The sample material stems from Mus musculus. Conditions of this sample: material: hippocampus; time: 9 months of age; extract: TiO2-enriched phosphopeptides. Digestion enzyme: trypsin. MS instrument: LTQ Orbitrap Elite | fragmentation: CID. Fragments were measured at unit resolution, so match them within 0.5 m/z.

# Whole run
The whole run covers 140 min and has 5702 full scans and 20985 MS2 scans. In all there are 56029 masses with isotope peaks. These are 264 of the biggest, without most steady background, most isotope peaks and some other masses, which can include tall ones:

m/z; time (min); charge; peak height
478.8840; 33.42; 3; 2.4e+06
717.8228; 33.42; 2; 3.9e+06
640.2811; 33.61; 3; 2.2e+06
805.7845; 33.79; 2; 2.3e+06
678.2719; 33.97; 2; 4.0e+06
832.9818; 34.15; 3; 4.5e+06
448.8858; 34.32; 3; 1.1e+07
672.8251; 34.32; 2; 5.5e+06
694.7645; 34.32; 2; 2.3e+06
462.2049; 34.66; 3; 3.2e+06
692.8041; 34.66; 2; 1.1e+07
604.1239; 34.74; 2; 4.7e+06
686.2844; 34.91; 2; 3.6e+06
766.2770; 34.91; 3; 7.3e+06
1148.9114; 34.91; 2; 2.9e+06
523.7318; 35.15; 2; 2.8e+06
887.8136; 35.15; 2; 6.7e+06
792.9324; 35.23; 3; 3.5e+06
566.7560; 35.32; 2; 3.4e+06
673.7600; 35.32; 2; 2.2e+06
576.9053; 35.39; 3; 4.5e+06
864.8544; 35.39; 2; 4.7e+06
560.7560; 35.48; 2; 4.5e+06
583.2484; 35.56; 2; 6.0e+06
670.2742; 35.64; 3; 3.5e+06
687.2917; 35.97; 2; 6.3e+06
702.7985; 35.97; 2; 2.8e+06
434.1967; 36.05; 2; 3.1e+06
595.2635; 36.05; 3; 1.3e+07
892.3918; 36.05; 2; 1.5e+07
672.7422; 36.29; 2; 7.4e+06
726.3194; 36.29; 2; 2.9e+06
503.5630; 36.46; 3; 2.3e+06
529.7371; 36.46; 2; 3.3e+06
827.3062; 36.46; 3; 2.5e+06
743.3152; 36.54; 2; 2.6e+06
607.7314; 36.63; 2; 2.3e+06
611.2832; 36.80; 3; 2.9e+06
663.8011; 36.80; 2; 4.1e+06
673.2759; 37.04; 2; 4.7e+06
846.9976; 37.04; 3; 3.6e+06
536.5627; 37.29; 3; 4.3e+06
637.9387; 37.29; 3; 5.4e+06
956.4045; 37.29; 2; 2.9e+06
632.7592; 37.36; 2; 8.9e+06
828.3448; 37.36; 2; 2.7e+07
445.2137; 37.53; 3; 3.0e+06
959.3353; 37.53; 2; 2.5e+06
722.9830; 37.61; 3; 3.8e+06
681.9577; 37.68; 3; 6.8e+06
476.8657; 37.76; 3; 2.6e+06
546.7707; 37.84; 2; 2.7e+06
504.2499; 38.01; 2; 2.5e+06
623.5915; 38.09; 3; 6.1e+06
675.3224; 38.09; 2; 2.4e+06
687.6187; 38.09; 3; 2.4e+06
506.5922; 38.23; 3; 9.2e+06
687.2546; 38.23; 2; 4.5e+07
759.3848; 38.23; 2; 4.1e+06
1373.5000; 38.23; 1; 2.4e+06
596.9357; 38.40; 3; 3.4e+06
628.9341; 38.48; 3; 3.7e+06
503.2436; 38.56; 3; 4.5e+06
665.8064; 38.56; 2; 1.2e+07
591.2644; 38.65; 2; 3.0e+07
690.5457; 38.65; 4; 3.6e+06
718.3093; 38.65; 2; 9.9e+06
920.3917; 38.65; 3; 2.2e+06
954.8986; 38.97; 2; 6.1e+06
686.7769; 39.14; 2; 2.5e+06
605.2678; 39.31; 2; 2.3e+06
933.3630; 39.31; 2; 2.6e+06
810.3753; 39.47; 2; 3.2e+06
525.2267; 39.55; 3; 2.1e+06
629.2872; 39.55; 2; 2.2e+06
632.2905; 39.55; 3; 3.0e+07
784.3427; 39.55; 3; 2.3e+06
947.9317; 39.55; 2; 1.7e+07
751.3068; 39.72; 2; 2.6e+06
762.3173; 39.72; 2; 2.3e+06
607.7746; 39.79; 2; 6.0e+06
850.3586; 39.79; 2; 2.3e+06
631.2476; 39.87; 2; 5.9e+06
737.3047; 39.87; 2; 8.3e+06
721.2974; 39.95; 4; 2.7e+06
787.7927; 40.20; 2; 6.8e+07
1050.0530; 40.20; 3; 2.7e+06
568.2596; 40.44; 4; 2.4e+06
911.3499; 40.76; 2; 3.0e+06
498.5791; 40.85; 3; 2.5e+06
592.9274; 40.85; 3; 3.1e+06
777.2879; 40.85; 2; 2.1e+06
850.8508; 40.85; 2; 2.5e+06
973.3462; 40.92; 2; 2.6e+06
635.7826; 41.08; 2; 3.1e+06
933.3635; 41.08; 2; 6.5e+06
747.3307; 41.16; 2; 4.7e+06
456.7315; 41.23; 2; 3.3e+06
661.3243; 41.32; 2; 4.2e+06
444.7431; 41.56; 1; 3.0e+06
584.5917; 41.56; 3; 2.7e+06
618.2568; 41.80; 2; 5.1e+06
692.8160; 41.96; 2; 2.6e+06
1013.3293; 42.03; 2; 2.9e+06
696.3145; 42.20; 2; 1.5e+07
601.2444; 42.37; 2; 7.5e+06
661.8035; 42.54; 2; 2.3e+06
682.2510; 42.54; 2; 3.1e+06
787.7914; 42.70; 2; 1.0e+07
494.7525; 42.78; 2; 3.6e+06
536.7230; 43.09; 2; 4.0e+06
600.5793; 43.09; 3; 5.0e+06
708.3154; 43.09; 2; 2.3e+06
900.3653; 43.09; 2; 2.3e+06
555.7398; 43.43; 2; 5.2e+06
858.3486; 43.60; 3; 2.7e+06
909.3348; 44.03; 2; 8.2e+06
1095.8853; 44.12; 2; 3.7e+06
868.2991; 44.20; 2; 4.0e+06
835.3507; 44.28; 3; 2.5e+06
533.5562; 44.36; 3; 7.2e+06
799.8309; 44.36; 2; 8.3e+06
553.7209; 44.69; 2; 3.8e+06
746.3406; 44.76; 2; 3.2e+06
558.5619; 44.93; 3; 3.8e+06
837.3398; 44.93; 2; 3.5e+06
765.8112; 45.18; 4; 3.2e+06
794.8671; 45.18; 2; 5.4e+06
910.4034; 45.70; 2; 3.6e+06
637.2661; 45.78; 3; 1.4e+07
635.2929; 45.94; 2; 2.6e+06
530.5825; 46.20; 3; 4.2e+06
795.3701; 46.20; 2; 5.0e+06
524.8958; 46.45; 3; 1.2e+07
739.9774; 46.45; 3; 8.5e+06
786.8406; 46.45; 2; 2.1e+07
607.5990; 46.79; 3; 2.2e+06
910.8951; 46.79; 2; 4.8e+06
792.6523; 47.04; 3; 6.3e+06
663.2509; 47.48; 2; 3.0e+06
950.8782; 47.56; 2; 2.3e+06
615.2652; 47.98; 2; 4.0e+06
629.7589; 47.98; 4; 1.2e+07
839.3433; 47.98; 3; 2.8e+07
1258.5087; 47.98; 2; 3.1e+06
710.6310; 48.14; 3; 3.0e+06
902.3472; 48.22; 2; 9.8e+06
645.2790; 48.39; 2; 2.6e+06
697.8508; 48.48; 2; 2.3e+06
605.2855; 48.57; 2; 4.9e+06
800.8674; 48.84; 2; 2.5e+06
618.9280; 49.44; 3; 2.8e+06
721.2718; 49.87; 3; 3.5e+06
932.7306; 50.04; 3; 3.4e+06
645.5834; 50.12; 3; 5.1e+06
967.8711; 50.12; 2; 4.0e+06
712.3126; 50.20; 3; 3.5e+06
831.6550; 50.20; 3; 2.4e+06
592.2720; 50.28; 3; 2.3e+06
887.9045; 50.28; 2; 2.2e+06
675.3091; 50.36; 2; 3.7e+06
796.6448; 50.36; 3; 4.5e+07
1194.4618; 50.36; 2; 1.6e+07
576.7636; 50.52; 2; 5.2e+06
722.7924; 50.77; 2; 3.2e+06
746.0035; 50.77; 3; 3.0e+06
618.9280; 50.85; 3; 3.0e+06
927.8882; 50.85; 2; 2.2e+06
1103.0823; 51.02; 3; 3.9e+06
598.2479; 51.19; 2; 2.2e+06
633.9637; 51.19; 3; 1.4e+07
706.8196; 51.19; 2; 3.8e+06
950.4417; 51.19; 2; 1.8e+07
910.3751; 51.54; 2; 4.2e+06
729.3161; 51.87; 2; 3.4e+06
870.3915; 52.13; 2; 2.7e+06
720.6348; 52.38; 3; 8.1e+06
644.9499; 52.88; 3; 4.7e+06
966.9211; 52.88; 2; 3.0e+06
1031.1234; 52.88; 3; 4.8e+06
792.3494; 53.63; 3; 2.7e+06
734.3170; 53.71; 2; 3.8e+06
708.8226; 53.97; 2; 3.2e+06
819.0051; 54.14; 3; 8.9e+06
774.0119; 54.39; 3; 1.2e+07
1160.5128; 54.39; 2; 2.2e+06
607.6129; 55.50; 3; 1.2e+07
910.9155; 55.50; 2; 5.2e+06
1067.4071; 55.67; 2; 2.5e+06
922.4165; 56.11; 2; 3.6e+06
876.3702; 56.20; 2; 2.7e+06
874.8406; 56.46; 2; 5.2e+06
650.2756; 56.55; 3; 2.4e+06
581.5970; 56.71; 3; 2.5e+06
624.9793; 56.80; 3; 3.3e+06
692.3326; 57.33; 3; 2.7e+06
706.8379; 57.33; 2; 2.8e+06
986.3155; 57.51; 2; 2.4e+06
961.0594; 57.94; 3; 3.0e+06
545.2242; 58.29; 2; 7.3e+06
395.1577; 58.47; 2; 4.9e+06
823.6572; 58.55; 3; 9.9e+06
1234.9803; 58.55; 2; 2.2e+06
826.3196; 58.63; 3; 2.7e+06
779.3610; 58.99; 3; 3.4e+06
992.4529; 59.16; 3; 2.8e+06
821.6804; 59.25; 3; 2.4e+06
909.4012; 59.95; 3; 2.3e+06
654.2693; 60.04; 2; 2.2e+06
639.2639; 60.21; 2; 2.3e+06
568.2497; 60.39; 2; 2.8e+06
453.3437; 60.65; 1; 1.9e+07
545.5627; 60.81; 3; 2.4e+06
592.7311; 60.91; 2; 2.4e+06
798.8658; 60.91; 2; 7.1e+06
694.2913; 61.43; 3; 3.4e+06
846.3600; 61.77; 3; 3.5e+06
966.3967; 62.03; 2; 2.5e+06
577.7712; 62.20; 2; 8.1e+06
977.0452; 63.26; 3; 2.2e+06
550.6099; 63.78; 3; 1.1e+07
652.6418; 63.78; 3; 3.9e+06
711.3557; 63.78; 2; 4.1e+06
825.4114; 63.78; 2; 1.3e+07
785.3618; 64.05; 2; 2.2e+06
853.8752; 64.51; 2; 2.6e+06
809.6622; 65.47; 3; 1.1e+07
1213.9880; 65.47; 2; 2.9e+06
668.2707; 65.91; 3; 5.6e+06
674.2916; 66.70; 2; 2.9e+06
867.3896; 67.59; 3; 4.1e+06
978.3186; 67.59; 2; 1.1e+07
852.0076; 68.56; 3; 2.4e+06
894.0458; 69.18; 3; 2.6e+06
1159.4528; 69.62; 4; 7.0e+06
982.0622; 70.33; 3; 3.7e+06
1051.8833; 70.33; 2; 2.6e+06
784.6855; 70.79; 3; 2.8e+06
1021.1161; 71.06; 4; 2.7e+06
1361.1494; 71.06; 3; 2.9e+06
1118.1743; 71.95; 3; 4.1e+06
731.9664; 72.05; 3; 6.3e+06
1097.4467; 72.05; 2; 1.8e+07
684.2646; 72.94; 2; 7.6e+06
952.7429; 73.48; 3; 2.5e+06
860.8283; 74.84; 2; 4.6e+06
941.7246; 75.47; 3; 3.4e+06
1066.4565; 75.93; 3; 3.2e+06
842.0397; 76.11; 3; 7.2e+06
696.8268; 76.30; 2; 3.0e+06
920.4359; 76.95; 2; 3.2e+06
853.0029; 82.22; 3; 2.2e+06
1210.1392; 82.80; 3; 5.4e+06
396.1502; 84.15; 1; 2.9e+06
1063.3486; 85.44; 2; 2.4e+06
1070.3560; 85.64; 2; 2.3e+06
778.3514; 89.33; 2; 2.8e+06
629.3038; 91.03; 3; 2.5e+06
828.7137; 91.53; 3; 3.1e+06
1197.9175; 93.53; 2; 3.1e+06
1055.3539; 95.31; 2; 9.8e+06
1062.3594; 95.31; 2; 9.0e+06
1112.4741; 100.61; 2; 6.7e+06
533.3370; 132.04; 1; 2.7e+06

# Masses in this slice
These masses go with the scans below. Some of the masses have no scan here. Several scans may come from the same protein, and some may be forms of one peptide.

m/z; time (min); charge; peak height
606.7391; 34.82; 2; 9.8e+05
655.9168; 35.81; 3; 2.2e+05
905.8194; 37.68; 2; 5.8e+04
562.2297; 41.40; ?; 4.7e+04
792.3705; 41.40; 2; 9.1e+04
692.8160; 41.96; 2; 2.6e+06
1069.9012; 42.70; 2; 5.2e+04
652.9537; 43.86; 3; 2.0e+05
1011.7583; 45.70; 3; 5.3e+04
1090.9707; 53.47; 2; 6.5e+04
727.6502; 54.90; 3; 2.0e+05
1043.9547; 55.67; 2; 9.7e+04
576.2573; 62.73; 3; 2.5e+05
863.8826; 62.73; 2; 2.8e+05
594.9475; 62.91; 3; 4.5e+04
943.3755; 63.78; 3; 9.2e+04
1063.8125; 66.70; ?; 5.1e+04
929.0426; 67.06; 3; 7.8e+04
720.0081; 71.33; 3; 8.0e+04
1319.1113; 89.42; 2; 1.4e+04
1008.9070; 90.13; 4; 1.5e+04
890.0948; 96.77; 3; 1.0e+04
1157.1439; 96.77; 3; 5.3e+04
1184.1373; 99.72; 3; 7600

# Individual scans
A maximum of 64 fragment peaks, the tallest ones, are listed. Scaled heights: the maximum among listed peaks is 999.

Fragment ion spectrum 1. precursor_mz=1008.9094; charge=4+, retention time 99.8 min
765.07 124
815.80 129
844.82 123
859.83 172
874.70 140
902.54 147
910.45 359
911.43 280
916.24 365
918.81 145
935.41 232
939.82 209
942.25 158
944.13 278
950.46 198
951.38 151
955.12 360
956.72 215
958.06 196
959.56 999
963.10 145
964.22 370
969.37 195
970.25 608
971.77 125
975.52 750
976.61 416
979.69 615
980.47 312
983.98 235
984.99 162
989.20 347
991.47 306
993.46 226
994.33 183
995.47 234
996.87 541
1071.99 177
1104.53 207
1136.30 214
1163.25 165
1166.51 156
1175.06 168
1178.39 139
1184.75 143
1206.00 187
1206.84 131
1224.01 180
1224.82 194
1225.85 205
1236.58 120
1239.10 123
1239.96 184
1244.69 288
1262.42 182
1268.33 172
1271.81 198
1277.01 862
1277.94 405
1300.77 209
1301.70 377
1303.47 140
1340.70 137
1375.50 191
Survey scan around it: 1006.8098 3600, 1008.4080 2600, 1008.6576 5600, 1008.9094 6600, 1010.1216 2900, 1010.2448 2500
Annotated peaks: no assignments
Best hit: no reliable match

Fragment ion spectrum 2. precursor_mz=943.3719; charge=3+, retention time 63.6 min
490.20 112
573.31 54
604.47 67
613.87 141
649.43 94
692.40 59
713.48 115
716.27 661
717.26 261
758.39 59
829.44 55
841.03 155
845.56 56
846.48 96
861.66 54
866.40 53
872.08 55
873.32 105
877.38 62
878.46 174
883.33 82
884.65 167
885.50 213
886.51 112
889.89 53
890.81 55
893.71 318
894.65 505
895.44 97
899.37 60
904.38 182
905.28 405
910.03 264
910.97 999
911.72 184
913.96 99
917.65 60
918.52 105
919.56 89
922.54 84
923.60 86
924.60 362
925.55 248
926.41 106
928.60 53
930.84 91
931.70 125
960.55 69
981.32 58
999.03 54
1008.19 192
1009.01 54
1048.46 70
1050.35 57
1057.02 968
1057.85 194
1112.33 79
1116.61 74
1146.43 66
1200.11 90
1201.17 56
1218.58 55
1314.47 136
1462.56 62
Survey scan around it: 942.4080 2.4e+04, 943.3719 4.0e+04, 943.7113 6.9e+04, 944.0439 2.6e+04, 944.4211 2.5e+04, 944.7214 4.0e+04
Annotated peaks: [(490.20, "y4"), (613.87, "y11(2+)"), (649.43, "y12(2+)"), (713.48, "y13(2+)"), (716.27, "y6"), (829.44, "y7"), (841.03, "y16(2+)"), (883.33, "b9-H3PO4"), (894.65, "b18-H3PO4(2+)"), (910.97, "parent-H3PO4(3+)"), (924.60, "y17(2+)"), (981.32, "b9"), (1008.19, "b20-H3PO4(2+)"), (1050.35, "b10-H3PO4"), (1057.02, "b20(2+)"), (1116.61, "y21(2+)"), (1200.11, "y22(2+)"), (1218.58, "b23(2+)"), (1314.47, "b12-H2O")]
Best hit: DGEQS[Phospho]PSEAS[Phospho]PSAQAGPENIPEPMSR
Assignment confidence: high
Could also be: none
Protein: Trafficking protein particle complex subunit 12 (Trappc12, Q8K2L8)

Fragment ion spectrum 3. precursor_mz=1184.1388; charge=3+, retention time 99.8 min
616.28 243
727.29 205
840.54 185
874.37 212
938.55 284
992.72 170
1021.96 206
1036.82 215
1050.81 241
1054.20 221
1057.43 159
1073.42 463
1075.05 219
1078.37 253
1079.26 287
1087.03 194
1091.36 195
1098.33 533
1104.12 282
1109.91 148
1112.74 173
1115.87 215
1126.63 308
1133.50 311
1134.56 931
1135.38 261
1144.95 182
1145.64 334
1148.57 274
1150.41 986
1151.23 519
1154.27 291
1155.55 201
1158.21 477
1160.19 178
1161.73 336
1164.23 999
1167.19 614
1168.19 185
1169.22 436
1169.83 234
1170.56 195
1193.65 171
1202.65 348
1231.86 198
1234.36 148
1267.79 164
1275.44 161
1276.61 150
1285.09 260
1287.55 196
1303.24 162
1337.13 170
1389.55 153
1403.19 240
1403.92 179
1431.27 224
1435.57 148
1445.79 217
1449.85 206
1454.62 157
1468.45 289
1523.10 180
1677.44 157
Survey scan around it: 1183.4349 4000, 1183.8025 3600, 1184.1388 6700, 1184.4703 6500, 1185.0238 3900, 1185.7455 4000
Annotated peaks: no assignments
Best hit: none found

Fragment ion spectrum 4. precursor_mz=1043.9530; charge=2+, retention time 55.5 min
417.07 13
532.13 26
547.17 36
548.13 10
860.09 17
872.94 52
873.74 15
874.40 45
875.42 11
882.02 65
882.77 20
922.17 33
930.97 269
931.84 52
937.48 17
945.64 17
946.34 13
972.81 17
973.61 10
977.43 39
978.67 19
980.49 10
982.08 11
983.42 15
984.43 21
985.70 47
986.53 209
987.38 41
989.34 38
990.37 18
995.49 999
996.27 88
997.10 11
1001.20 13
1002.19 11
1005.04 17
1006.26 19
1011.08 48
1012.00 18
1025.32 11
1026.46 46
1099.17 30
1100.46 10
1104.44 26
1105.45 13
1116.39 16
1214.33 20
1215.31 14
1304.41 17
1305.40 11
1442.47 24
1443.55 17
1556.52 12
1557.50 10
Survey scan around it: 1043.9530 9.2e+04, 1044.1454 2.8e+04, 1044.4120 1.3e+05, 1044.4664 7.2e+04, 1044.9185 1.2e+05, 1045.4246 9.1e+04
Annotated peaks: [(547.17, "y5"), (548.13, "y5+i"), (882.02, "y16-H3PO4(2+)"), (930.97, "y16(2+)"), (1104.44, "b9"), (1105.45, "b9+i"), (1442.47, "b13-H3PO4"), (1443.55, "b13-H3PO4+i")]
Best hit: IIPQEELNS[Phospho]PTS[Phospho]APSSEK
Assignment confidence: low
Could also be: IIPQEELNS[Phospho]PTSAPSS[Phospho]EK (very low); IIPQEELNS[Phospho]PT[Phospho]SAPSSEK (very low); IIPQEELNS[Phospho]PTSAPS[Phospho]SEK (very low)
Protein: Membrane-associated guanylate kinase, WW and PDZ domain-containing protein 2 (Magi2, Q9WVQ1)

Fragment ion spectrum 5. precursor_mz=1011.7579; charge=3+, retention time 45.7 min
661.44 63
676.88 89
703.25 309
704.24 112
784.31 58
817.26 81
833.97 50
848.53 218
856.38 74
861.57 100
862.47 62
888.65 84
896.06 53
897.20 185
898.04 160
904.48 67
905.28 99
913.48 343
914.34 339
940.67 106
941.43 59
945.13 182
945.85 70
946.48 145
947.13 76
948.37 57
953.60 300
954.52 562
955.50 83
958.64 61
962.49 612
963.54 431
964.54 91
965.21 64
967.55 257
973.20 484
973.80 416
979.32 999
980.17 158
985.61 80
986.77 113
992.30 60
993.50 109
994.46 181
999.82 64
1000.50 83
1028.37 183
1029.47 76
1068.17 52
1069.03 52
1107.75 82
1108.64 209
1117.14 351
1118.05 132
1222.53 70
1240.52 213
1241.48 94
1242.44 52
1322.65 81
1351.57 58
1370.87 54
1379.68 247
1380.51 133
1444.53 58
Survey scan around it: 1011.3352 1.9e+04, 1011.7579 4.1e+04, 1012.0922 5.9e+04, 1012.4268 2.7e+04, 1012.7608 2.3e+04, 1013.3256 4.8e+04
Annotated peaks: [(676.88, "b12-H3PO4(2+)"), (703.25, "y7"), (704.24, "y7+i"), (784.31, "b14-H3PO4(2+)"), (817.26, "b7"), (848.53, "b15-H3PO4(2+)"), (856.38, "y16(2+)"), (940.67, "b17-H3PO4(2+)"), (954.52, "y18(2+)"), (979.32, "parent-H3PO4(3+)"), (1028.37, "b9-H3PO4"), (1029.47, "b9-H3PO4+i"), (1117.14, "b20-H3PO4(2+)"), (1222.53, "y12-H2O"), (1240.52, "y12"), (1241.48, "y12+i"), (1351.57, "y13-NH3"), (1379.68, "b25(2+)")]
Best hit: [Acetyl]-MEEGGRDKT[Phospho]PVQSQQPSATT[Phospho]PSGADEK
Assignment confidence: low
Could also be: [Acetyl]-MEEGGRDKT[Phospho]PVQSQQPS[Phospho]ATTPSGADEK (very low); [Acetyl]-MEEGGRDKTPVQS[Phospho]QQPSATT[Phospho]PSGADEK (very low); [Acetyl]-MEEGGRDKT[Phospho]PVQSQQPSAT[Phospho]TPSGADEK (very low)
Protein: 26S proteasome non-ATPase regulatory subunit 2 (Psmd2, Q8VDM4)

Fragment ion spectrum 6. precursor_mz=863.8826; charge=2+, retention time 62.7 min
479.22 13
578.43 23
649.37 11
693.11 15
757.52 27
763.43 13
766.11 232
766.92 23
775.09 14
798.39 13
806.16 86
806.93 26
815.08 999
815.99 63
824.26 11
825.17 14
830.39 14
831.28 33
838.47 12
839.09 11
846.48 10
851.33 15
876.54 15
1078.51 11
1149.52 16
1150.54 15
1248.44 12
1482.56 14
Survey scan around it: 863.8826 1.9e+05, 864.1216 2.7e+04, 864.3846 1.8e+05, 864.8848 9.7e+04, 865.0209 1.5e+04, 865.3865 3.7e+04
Annotated peaks: [(578.43, "b7"), (649.37, "b8"), (763.43, "b9"), (815.08, "parent-H3PO4(2+)"), (851.33, "y6"), (876.54, "b10")]
Best hit: HGGGGIVANLS[Phospho]EQS[Phospho]LK
Assignment confidence: high
Could also be: none
Protein: Protein phosphatase 1 regulatory subunit 7 (Ppp1r7, Q3UM45)

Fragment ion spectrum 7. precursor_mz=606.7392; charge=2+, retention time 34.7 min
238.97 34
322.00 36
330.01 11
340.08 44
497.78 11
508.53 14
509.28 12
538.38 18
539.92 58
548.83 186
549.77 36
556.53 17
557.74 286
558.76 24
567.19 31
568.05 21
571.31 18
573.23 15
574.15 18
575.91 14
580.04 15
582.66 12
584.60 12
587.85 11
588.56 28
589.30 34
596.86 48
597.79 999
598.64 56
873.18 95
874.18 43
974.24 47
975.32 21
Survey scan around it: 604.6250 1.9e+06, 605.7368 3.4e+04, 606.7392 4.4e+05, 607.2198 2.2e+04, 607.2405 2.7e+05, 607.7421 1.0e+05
Annotated peaks: [(238.97, "b2"), (322.00, "b3-H2O"), (340.08, "b3"), (557.74, "parent-H3PO4(2+)"), (597.79, "parent-H2O(2+)"), (873.18, "y7"), (874.18, "y7+i"), (974.24, "y8"), (975.32, "y8+i")]
Best hit: THTPS[Phospho]PTS[Phospho]PK
Assignment confidence: moderate
Could also be: THTPSPT[Phospho]S[Phospho]PK (very low); THTPS[Phospho]PT[Phospho]SPK (very low)
Protein: Adenylyl cyclase-associated protein 2 (Cap2, Q9CYT6)

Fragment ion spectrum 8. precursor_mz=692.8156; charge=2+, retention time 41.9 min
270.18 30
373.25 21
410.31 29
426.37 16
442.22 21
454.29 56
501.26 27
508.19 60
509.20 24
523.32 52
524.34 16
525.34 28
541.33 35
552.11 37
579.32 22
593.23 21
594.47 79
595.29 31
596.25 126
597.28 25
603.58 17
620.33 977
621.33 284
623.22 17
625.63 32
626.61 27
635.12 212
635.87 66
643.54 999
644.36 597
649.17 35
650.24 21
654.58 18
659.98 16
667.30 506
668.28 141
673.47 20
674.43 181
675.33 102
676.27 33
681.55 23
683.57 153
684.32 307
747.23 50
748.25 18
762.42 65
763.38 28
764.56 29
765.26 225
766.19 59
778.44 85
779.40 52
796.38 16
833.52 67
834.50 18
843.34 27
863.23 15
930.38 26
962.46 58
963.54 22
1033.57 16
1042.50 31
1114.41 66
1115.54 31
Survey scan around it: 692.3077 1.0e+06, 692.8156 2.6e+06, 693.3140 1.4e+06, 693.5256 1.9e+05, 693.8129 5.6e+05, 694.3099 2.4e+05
Annotated peaks: [(454.29, "b5-H3PO4"), (523.32, "y5"), (524.34, "y5+i"), (525.34, "b6-H3PO4"), (552.11, "b5"), (596.25, "b7-H3PO4"), (597.28, "b7-H3PO4+i"), (620.33, "y6"), (621.33, "y6+i"), (623.22, "b6"), (643.54, "parent-H3PO4(2+)"), (667.30, "b8-H3PO4"), (668.28, "b8-H3PO4+i"), (674.43, "y7-NH3"), (675.33, "y7-NH3+i"), (683.57, "parent-H2O(2+)"), (747.23, "b8-H2O"), (762.42, "y8"), (763.38, "y8+i"), (765.26, "b8"), (766.19, "b8+i"), (833.52, "y9"), (834.50, "y9+i"), (962.46, "y10"), (963.54, "y10+i")]
Best hit: S[Phospho]PSAEAAAPPPGPR
Assignment confidence: high
Could also be: SPS[Phospho]AEAAAPPPGPR (very low)
Protein: G protein-regulated inducer of neurite outgrowth 1 (Gprin1, Q3UNH4)

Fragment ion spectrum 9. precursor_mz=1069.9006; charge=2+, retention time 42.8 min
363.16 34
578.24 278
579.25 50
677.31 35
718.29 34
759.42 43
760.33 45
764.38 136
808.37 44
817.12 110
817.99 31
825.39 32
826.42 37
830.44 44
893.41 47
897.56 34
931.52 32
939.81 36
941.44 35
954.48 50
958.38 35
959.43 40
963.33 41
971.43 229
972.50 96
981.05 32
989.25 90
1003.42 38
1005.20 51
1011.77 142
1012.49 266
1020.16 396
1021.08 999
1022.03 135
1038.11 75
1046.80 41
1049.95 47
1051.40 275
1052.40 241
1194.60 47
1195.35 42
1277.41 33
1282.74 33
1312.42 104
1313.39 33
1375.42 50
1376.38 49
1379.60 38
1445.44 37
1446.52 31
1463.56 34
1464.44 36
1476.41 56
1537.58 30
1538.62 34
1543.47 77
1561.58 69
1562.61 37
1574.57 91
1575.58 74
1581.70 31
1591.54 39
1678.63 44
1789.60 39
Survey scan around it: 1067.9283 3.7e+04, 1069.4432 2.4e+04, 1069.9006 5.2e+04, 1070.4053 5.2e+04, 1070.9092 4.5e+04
Annotated peaks: [(363.16, "y3"), (578.24, "y5"), (579.25, "y5+i"), (677.31, "y6"), (760.33, "b7-H2O"), (764.38, "y7"), (893.41, "y8"), (939.81, "y17(2+)"), (1021.08, "parent-H3PO4(2+)"), (1194.60, "y11"), (1277.41, "b12-H3PO4"), (1375.42, "b12"), (1376.38, "b12+i"), (1445.44, "b13-NH3"), (1446.52, "b13-NH3+i"), (1463.56, "b14-H3PO4"), (1464.44, "b14-H3PO4+i"), (1543.47, "b14-H2O"), (1561.58, "b14"), (1562.61, "b14+i"), (1574.57, "y14-NH3"), (1575.58, "y14-NH3+i"), (1591.54, "y14"), (1789.60, "y16-H2O")]
Best hit: M[Oxidation]LAESDDS[Phospho]GDEESVSQTDK
Assignment confidence: high
Could also be: M[Oxidation]LAES[Phospho]DDSGDEESVSQTDK (very low)
Protein: Oxysterol-binding protein 1 (Osbp, Q3B7Z2)

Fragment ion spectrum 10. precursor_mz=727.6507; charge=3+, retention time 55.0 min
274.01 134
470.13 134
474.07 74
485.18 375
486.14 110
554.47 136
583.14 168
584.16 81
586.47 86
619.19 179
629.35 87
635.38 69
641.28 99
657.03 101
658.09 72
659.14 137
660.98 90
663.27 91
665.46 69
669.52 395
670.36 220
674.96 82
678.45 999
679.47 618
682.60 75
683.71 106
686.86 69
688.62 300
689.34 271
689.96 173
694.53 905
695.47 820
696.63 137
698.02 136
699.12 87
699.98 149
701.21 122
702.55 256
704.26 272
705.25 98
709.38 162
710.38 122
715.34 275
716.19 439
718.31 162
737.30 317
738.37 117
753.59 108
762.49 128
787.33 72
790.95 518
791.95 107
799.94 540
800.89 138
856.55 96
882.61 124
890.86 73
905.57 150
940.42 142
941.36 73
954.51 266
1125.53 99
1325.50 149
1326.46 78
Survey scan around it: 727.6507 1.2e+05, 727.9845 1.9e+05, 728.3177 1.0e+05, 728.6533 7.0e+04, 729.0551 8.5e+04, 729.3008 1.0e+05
Annotated peaks: [(274.01, "y3"), (470.13, "b4"), (485.18, "b5-H3PO4 or b9(2+)"), (583.14, "b5"), (584.16, "b5+i"), (641.28, "b12(2+) or y6-H2O"), (659.14, "y6"), (663.27, "b6-NH3"), (669.52, "b7-H3PO4"), (670.36, "b7-H3PO4+i"), (698.02, "b13(2+)"), (787.33, "y7"), (905.57, "b17-H3PO4(2+)"), (1125.53, "y10")]
Best hit: SS[Phospho]QSLPSDSSPQLQQEQPTG
Assignment confidence: very low
Could also be: SSQSLPSDSS[Phospho]PQLQQEQPTG (very low); S[Phospho]SQSLPSDSSPQLQQEQPTG (very low); SSQS[Phospho]LPSDSSPQLQQEQPTG (very low)
Protein: Synaptojanin-1 (Synj1, Q8CHC4), if the peptide is right

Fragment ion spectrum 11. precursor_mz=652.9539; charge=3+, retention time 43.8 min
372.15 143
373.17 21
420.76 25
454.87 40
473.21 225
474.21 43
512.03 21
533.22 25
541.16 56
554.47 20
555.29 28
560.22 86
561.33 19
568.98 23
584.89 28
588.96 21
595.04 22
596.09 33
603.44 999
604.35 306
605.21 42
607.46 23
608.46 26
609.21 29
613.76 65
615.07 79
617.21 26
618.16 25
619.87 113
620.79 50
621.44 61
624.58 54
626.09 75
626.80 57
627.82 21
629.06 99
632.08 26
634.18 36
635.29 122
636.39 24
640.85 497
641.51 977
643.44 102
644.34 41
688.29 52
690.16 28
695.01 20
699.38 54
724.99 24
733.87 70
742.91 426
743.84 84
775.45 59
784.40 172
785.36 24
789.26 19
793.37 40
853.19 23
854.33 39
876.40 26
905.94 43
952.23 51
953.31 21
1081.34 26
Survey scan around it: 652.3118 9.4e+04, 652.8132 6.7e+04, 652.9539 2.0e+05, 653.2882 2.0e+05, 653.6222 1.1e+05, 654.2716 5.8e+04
Annotated peaks: [(372.15, "y3"), (373.17, "y3+i"), (473.21, "y4"), (474.21, "y4+i"), (560.22, "y5"), (561.33, "y5+i"), (635.29, "b12(2+)"), (688.29, "y6"), (742.91, "b14(2+)"), (784.40, "b15-H2O(2+)"), (789.26, "y7"), (853.19, "b8"), (854.33, "b9-H3PO4"), (876.40, "y8"), (952.23, "b9"), (953.31, "b9+i"), (1081.34, "b10")]
Best hit: AES[Phospho]PETSAVESTQSTPQK
Assignment confidence: moderate
Could also be: AESPETS[Phospho]AVESTQSTPQK (very low)
Protein: Sister chromatid cohesion protein PDS5 homolog B (Pds5b, Q4VA53)

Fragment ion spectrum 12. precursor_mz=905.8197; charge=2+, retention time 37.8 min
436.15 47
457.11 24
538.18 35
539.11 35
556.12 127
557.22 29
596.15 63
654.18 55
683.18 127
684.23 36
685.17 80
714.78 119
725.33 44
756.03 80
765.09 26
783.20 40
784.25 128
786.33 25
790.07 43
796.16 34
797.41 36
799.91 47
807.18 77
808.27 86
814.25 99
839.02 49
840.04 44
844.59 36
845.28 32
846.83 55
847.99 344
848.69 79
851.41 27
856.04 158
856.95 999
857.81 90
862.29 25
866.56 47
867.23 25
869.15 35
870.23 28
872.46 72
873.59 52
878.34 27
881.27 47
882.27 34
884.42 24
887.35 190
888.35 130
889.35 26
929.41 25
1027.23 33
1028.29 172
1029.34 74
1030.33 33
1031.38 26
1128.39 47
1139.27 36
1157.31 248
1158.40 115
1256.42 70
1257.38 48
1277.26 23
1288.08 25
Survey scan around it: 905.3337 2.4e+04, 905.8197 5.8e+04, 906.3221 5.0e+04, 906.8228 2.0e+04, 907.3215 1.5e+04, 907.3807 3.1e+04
Annotated peaks: [(436.15, "y4"), (457.11, "b5-H3PO4"), (538.18, "b5-NH3"), (556.12, "b6-H3PO4"), (557.22, "b6-H3PO4+i"), (596.15, "y5"), (654.18, "b6"), (683.18, "y6"), (684.23, "y6+i"), (685.17, "b7-H3PO4"), (756.03, "y14-H3PO4(2+)"), (765.09, "b7-H2O"), (783.20, "b7"), (784.25, "y7"), (814.25, "b8-H3PO4"), (847.99, "y15(2+)"), (856.95, "parent-H3PO4(2+)"), (881.27, "y8-H2O"), (929.41, "b9-H3PO4"), (1027.23, "b9"), (1028.29, "y9"), (1029.34, "y9+i"), (1030.33, "b10-H3PO4"), (1031.38, "b10-H3PO4+i"), (1128.39, "b10"), (1139.27, "y10-H2O"), (1157.31, "y10"), (1158.40, "y10+i"), (1256.42, "y11"), (1257.38, "y11+i"), (1277.26, "b12-H3PO4")]
Best hit: DSGS[Phospho]QVEEDTSC[Carbamidomethyl]SDSK
Assignment confidence: moderate
Could also be: DS[Phospho]GSQVEEDTSC[Carbamidomethyl]SDSK (very low)
Protein: Phosphodiesterase (Pde4d, E9PVU7)

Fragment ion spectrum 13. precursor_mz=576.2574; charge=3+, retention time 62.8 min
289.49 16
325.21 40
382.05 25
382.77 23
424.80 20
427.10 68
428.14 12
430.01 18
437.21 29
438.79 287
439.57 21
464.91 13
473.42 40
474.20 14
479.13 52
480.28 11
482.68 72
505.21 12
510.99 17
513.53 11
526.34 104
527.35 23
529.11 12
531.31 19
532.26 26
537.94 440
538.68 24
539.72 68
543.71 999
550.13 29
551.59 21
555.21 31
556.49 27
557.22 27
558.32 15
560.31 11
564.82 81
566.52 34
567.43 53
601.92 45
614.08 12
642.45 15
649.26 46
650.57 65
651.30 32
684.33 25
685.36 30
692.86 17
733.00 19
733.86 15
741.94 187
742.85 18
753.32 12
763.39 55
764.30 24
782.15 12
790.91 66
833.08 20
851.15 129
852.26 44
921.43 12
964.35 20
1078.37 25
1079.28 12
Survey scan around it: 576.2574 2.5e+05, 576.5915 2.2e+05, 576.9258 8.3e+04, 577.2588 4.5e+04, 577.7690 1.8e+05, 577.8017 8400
Same neutral mass as scan 6, at another charge and at about the same time. The peaks in common include scan 6's b8, b9 and y6.
Annotated peaks: [(325.21, "b8(2+)"), (382.05, "b9(2+)"), (427.10, "y3"), (428.14, "y3+i"), (438.79, "b10(2+)"), (473.42, "b11-H3PO4(2+)"), (479.13, "b6"), (480.28, "b6+i"), (482.68, "y7(2+)"), (526.34, "y9-H3PO4(2+)"), (537.94, "b12-H3PO4(2+)"), (539.72, "y8(2+)"), (543.71, "parent-H3PO4(3+)"), (555.21, "y4"), (601.92, "b13-H3PO4(2+)"), (649.26, "b8"), (684.33, "y5"), (685.36, "b14-H3PO4(2+)"), (741.94, "b15-H3PO4(2+)"), (763.39, "b9"), (764.30, "b9+i"), (790.91, "b15(2+)"), (851.15, "y6"), (852.26, "y6+i"), (964.35, "y7"), (1078.37, "y8"), (1079.28, "y8+i")]
Best hit: HGGGGIVANLS[Phospho]EQS[Phospho]LK
Assignment confidence: very high
Could also be: none
Protein: Protein phosphatase 1 regulatory subunit 7 (Ppp1r7, Q3UM45)

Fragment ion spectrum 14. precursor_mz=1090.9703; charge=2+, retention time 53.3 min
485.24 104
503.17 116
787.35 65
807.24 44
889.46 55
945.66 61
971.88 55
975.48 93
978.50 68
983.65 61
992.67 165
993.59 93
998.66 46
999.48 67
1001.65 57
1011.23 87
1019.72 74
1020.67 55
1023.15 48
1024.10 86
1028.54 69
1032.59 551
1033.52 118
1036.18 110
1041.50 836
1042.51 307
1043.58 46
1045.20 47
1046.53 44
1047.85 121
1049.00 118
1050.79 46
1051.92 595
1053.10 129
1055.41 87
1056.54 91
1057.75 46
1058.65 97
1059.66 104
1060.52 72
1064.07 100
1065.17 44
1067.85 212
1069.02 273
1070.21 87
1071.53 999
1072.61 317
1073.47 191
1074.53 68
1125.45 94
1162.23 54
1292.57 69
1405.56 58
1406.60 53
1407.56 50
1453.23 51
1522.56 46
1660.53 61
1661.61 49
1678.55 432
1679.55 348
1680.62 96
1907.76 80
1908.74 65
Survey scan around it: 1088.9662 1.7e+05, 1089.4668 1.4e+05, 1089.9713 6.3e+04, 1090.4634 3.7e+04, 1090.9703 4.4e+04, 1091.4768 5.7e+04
Annotated peaks: [(485.24, "b5-H2O"), (503.17, "b5"), (787.35, "y7"), (889.46, "b9"), (1028.54, "y9"), (1041.50, "parent-H3PO4(2+)"), (1055.41, "b11-H3PO4"), (1056.54, "b10"), (1125.45, "y10"), (1292.57, "y11"), (1522.56, "b14"), (1660.53, "y15-H2O"), (1678.55, "y15"), (1679.55, "y15+i"), (1907.76, "b17")]
Best hit: SSQSLPSDSS[Phospho]PQLQQEQPTG
Assignment confidence: high
Could also be: none
Protein: Synaptojanin-1 (Synj1, Q8CHC4)

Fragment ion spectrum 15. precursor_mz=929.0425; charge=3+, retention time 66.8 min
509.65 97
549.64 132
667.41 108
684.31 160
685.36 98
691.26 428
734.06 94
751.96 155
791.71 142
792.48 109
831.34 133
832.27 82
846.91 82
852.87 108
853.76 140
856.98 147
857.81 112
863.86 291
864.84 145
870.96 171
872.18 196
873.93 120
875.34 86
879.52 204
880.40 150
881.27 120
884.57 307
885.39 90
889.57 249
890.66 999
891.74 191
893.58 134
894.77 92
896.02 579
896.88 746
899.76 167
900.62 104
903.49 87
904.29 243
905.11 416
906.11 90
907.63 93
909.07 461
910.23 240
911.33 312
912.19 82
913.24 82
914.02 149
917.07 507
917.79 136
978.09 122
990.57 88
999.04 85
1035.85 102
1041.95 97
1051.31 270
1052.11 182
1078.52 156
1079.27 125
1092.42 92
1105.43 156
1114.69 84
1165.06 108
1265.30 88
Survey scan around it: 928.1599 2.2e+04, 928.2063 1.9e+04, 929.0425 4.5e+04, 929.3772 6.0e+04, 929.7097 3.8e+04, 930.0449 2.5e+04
Annotated peaks: [(684.31, "b6"), (691.26, "y7"), (751.96, "b14-H3PO4(2+)"), (791.71, "y14(2+) or b14-H2O(2+)"), (831.34, "b7"), (832.27, "b7+i"), (884.57, "b15(2+)"), (896.88, "parent-H3PO4(3+)"), (913.24, "y17(2+)"), (978.09, "y18(2+)"), (999.04, "b18-H3PO4(2+)"), (1051.31, "y19(2+)"), (1165.06, "y21(2+)")]
Best hit: QSQIQVFEDGADT[Phospho]TS[Phospho]PETPDSSASK
Assignment confidence: very low
Could also be: QSQIQVFEDGADTTS[Phospho]PET[Phospho]PDSSASK (very low); QSQIQVFEDGADTT[Phospho]S[Phospho]PETPDSSASK (very low); QSQIQVFEDGADT[Phospho]T[Phospho]SPETPDSSASK (very low)
Protein: Dynactin subunit 1 (Dctn1, O08788), if the peptide is right

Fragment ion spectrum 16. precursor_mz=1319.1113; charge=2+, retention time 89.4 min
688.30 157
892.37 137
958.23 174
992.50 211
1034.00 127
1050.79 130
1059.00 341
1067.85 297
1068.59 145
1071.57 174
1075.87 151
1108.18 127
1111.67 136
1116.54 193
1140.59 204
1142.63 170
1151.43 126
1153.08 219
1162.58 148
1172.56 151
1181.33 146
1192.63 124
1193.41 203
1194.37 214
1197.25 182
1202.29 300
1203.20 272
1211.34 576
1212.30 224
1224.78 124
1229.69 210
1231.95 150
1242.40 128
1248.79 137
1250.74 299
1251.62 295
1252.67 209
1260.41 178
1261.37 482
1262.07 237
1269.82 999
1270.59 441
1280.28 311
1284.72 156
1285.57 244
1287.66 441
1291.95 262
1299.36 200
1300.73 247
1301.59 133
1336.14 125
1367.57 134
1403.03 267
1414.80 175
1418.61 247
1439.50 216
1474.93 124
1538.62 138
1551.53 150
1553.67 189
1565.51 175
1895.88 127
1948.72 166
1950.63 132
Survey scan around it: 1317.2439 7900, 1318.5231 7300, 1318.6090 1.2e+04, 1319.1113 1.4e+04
Annotated peaks: [(688.30, "y7"), (958.23, "b8"), (1071.57, "b9"), (1172.56, "b10"), (1229.69, "b11"), (1261.37, "y23(2+)"), (1269.82, "parent-H3PO4(2+)"), (1439.50, "b13"), (1553.67, "b14"), (1565.51, "y15"), (1948.72, "b17")]
Best hit: DTQYHPTDITGPLNLS[Phospho]DPSVSTVV via the M+1 peak
Assignment confidence: moderate
Could also be: none
Protein: Glutamate receptor (Grin1, A2AI14), if the peptide is right

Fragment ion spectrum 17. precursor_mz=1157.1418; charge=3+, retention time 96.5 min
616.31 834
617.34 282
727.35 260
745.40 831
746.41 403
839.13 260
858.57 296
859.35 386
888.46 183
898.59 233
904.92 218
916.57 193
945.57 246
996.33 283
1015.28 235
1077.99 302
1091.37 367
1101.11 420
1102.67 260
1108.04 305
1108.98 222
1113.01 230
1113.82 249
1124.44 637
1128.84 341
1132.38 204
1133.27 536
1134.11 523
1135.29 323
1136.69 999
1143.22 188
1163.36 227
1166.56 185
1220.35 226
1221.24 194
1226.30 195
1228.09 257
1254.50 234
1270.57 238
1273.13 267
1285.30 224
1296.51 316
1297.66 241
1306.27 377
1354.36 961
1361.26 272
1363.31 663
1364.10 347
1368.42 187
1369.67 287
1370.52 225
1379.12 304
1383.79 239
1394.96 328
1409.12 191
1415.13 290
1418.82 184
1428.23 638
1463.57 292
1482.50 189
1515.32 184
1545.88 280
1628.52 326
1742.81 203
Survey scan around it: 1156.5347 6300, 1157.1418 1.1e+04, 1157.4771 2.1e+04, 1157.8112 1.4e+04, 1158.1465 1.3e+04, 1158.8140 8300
Annotated peaks: [(616.31, "y5"), (617.34, "y5+i"), (727.35, "y6-H2O"), (745.40, "y6"), (746.41, "y6+i"), (858.57, "y7"), (859.35, "b8"), (888.46, "y15(2+)"), (945.57, "y8"), (1077.99, "y18(2+)"), (1124.44, "parent-H3PO4(3+)"), (1163.36, "b20(2+)"), (1306.27, "y22(2+)"), (1354.36, "b24-H2O(2+)"), (1363.31, "b24(2+)"), (1418.82, "b25-H2O(2+)"), (1463.57, "y25(2+)")]
Best hit: DTVNNVDTS[Phospho]SSDFTMLQEMEEASLEPENEK
Assignment confidence: very low
Could also be: DTVNNVDTSS[Phospho]SDFTMLQEMEEASLEPENEK (very low); DTVNNVDTSSS[Phospho]DFTMLQEMEEASLEPENEK (very low); DTVNNVDT[Phospho]SSSDFTMLQEMEEASLEPENEK (very low)
Protein: Scaffold attachment factor B1 (Safb, D3YXK2), if the peptide is right

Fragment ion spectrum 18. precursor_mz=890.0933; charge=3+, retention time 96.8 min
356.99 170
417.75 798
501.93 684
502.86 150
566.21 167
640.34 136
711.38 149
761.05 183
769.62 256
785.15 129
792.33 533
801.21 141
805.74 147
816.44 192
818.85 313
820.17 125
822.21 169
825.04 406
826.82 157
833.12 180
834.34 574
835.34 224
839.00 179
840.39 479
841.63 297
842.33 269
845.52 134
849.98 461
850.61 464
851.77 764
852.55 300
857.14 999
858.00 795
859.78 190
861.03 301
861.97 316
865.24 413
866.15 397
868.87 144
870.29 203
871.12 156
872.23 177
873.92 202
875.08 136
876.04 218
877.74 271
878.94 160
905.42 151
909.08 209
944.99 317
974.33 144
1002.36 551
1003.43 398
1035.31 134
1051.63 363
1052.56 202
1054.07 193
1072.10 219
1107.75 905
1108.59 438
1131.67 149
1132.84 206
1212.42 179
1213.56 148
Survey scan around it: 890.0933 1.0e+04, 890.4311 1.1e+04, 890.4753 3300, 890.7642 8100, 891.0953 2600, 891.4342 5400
Annotated peaks: [(417.75, "y8(2+)"), (501.93, "y10(2+)"), (640.34, "y6"), (769.62, "b14(2+)"), (785.15, "b15-H3PO4(2+)"), (816.44, "y8-H2O"), (825.04, "b15-H2O(2+)"), (834.34, "y8"), (835.34, "y8+i"), (868.87, "b17-H3PO4(2+)"), (905.42, "y9"), (909.08, "b17-H2O(2+)"), (1002.36, "y10"), (1003.43, "y10+i"), (1107.75, "y21(2+)"), (1131.67, "y11"), (1212.42, "b23(2+)")]
Best hit: SS[Phospho]SLPGTAC[Carbamidomethyl]LEQLLEPAPPPAEPAR
Assignment confidence: very low
Could also be: S[Phospho]SSLPGTAC[Carbamidomethyl]LEQLLEPAPPPAEPAR (very low); SSS[Phospho]LPGTAC[Carbamidomethyl]LEQLLEPAPPPAEPAR (very low); SSSLPGT[Phospho]AC[Carbamidomethyl]LEQLLEPAPPPAEPAR (very low)
Protein: Multiple C2 and transmembrane domain-containing protein 1 (Mctp1, E9PV86)

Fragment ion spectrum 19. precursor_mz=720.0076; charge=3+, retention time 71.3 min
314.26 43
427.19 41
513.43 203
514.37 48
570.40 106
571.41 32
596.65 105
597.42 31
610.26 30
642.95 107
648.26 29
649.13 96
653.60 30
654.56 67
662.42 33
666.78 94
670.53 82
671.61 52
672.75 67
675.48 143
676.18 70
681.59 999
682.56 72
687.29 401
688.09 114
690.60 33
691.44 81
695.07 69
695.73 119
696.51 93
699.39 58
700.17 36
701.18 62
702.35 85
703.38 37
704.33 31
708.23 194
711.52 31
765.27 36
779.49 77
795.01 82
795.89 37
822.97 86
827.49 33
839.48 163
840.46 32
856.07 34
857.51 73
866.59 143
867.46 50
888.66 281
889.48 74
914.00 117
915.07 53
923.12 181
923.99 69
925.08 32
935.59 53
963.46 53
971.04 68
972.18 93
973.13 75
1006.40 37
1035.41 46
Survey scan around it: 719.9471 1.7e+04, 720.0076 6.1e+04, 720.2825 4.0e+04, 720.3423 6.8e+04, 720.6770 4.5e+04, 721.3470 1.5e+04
Annotated peaks: [(314.26, "b3"), (427.19, "b4"), (513.43, "y10(2+)"), (570.40, "y6"), (571.41, "y6+i"), (596.65, "y11(2+)"), (681.59, "b13-H3PO4(2+)"), (687.29, "parent-H3PO4(3+)"), (695.73, "y13(2+)"), (699.39, "y7"), (779.49, "y14(2+)"), (795.01, "b14(2+)"), (822.97, "y15(2+)"), (827.49, "y8"), (866.59, "y16(2+)"), (914.00, "y17-H2O(2+)"), (923.12, "y17(2+)"), (1035.41, "b10-H3PO4")]
Best hit: TLVLSSS[Phospho]PTS[Phospho]PTQEPLAAAK
Assignment confidence: moderate
Could also be: TLVLSS[Phospho]SPTS[Phospho]PTQEPLAAAK (very low); TLVLSSSPT[Phospho]S[Phospho]PTQEPLAAAK (very low); TLVLSSS[Phospho]PT[Phospho]SPTQEPLAAAK (very low)
Protein: Rab-3A-interacting protein (Rab3ip, Q68EF0)

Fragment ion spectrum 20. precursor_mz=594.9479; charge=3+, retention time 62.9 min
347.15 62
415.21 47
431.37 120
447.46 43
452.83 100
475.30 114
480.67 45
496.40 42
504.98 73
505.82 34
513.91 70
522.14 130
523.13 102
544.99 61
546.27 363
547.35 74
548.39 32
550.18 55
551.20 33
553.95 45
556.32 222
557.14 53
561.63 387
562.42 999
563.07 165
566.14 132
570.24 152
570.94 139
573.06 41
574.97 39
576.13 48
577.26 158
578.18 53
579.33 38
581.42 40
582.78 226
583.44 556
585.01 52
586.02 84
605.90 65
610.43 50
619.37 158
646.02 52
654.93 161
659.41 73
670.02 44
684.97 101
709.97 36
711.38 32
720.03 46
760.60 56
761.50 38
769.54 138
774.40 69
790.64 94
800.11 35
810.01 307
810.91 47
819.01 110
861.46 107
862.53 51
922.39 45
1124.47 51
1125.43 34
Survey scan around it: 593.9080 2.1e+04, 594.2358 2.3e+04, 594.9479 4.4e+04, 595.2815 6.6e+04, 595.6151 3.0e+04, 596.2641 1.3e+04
Annotated peaks: [(347.15, "y3"), (415.21, "b5"), (431.37, "y8(2+)"), (452.83, "b10-H2O(2+)"), (475.30, "y4"), (513.91, "b12-H3PO4(2+)"), (546.27, "y5"), (547.35, "y5+i"), (562.42, "parent-H3PO4(3+)"), (563.07, "b12(2+)"), (570.24, "b13-H3PO4(2+)"), (605.90, "b14-H3PO4(2+)"), (619.37, "b13(2+)"), (654.93, "b14(2+)"), (659.41, "y6"), (670.02, "b15-H3PO4(2+)"), (684.97, "y13(2+)"), (769.54, "b16(2+)"), (774.40, "y7"), (810.01, "b17-H2O(2+)"), (819.01, "b17(2+)"), (861.46, "y8"), (862.53, "y8+i"), (922.39, "b10"), (1124.47, "b12"), (1125.43, "b12+i")]
Best hit: GQGTAS[Phospho]PGSVSDLAQTVK
Assignment confidence: high
Could also be: none
Protein: Adenylate cyclase type 9 (Adcy9, P51830)

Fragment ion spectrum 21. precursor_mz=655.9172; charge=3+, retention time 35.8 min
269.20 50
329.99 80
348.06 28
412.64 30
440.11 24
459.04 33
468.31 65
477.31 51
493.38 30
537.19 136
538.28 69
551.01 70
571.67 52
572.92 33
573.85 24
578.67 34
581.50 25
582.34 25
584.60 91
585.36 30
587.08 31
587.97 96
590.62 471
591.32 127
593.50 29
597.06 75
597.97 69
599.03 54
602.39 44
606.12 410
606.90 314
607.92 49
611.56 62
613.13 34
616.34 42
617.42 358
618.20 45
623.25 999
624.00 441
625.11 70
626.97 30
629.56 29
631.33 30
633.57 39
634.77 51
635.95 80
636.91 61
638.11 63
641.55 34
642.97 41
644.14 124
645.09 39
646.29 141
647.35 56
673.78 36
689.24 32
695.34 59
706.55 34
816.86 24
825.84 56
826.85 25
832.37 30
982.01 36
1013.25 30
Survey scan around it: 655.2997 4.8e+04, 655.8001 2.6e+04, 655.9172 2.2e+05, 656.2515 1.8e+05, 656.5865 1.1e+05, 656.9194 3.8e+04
Annotated peaks: [(440.11, "y3"), (537.19, "y4"), (587.08, "b10-H3PO4(2+)"), (590.62, "y10(2+)"), (623.25, "parent-H3PO4(3+)"), (624.00, "y5"), (625.11, "y5+i"), (635.95, "b10(2+)"), (673.78, "y11(2+)"), (689.24, "b6-H3PO4"), (695.34, "y6"), (1013.25, "b8")]
Best hit: VS[Phospho]EHSS[Phospho]PEEEASPHQR
Assignment confidence: low
Could also be: VSEHS[Phospho]S[Phospho]PEEEASPHQR (very low); VS[Phospho]EHS[Phospho]SPEEEASPHQR (very low)
Protein: Protein phosphatase 1 regulatory subunit 1B (Ppp1r1b, Q60829)

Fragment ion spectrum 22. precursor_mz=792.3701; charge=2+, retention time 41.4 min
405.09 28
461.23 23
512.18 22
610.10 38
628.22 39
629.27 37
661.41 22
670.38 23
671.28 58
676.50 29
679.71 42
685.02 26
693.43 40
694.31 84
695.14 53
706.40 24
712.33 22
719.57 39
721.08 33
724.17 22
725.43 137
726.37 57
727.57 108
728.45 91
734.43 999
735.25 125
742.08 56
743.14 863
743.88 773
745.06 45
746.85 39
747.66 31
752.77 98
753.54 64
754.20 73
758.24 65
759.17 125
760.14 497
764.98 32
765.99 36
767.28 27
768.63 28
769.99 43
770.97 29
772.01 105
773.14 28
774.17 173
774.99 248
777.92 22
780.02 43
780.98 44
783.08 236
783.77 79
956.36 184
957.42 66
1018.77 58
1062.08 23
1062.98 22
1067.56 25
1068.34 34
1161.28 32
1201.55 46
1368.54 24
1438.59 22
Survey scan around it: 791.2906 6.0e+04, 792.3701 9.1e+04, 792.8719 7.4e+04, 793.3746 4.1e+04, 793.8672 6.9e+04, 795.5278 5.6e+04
Annotated peaks: [(461.23, "y4"), (610.10, "b6-H2O"), (628.22, "b6"), (671.28, "y6"), (725.43, "b7"), (726.37, "b7+i"), (743.14, "parent-H3PO4(2+)"), (758.24, "y7"), (783.08, "parent-H2O(2+)"), (956.36, "y9"), (957.42, "y9+i"), (1201.55, "y12"), (1368.54, "y13"), (1438.59, "y14-NH3")]
Best hit: KSS[Phospho]TGSPTSPINAEK
Assignment confidence: low
Could also be: KSSTGS[Phospho]PTSPINAEK (very low); KSST[Phospho]GSPTSPINAEK (very low)
Protein: Myosin light chain kinase, smooth muscle (Mylk, Q6PDN3)

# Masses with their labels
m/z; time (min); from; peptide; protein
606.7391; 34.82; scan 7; THTPS[Phospho]PTS[Phospho]PK (site uncertain); Cap2
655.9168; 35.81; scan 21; VS[Phospho]EHSS[Phospho]PEEEASPHQR (site uncertain); Ppp1r1b
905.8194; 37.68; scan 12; DSGS[Phospho]QVEEDTSC[Carbamidomethyl]SDSK (site uncertain); Pde4d
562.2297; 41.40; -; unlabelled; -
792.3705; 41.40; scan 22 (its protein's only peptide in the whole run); KSS[Phospho]TGSPTSPINAEK (site uncertain); Mylk (rests on one peptide)
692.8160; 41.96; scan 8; S[Phospho]PSAEAAAPPPGPR (site uncertain); Gprin1
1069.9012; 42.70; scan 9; M[Oxidation]LAESDDS[Phospho]GDEESVSQTDK (site uncertain); Osbp
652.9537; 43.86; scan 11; AES[Phospho]PETSAVESTQSTPQK (site uncertain); Pds5b
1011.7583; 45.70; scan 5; [Acetyl]-MEEGGRDKT[Phospho]PVQSQQPSATT[Phospho]PSGADEK (site uncertain); Psmd2
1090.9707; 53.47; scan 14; SSQSLPSDSS[Phospho]PQLQQEQPTG; Synj1
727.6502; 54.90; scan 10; SS[Phospho]QSLPSDSSPQLQQEQPTG (only a guess); Synj1, if the peptide is right
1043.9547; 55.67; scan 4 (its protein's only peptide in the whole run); IIPQEELNS[Phospho]PTS[Phospho]APSSEK (site uncertain); Magi2 (rests on one peptide)
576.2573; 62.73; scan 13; HGGGGIVANLS[Phospho]EQS[Phospho]LK; Ppp1r7
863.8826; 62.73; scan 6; HGGGGIVANLS[Phospho]EQS[Phospho]LK; Ppp1r7
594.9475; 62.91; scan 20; GQGTAS[Phospho]PGSVSDLAQTVK; Adcy9
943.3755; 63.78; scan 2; DGEQS[Phospho]PSEAS[Phospho]PSAQAGPENIPEPMSR; Trappc12
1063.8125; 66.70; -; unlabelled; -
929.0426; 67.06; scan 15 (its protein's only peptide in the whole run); QSQIQVFEDGADT[Phospho]TS[Phospho]PETPDSSASK (only a guess); Dctn1, if the peptide is right (rests on one peptide)
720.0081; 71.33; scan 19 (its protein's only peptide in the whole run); TLVLSSS[Phospho]PTS[Phospho]PTQEPLAAAK (site uncertain); Rab3ip (rests on one peptide)
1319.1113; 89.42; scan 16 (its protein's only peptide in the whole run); DTQYHPTDITGPLNLS[Phospho]DPSVSTVV via the M+1 peak (uncertain); Grin1, if the peptide is right (rests on one peptide)
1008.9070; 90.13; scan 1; unlabelled; -
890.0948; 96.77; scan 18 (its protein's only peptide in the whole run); SS[Phospho]SLPGTAC[Carbamidomethyl]LEQLLEPAPPPAEPAR (site uncertain); Mctp1 (rests on one peptide)
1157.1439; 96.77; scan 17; DTVNNVDTS[Phospho]SSDFTMLQEMEEASLEPENEK (only a guess); Safb, if the peptide is right
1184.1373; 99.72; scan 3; unlabelled; -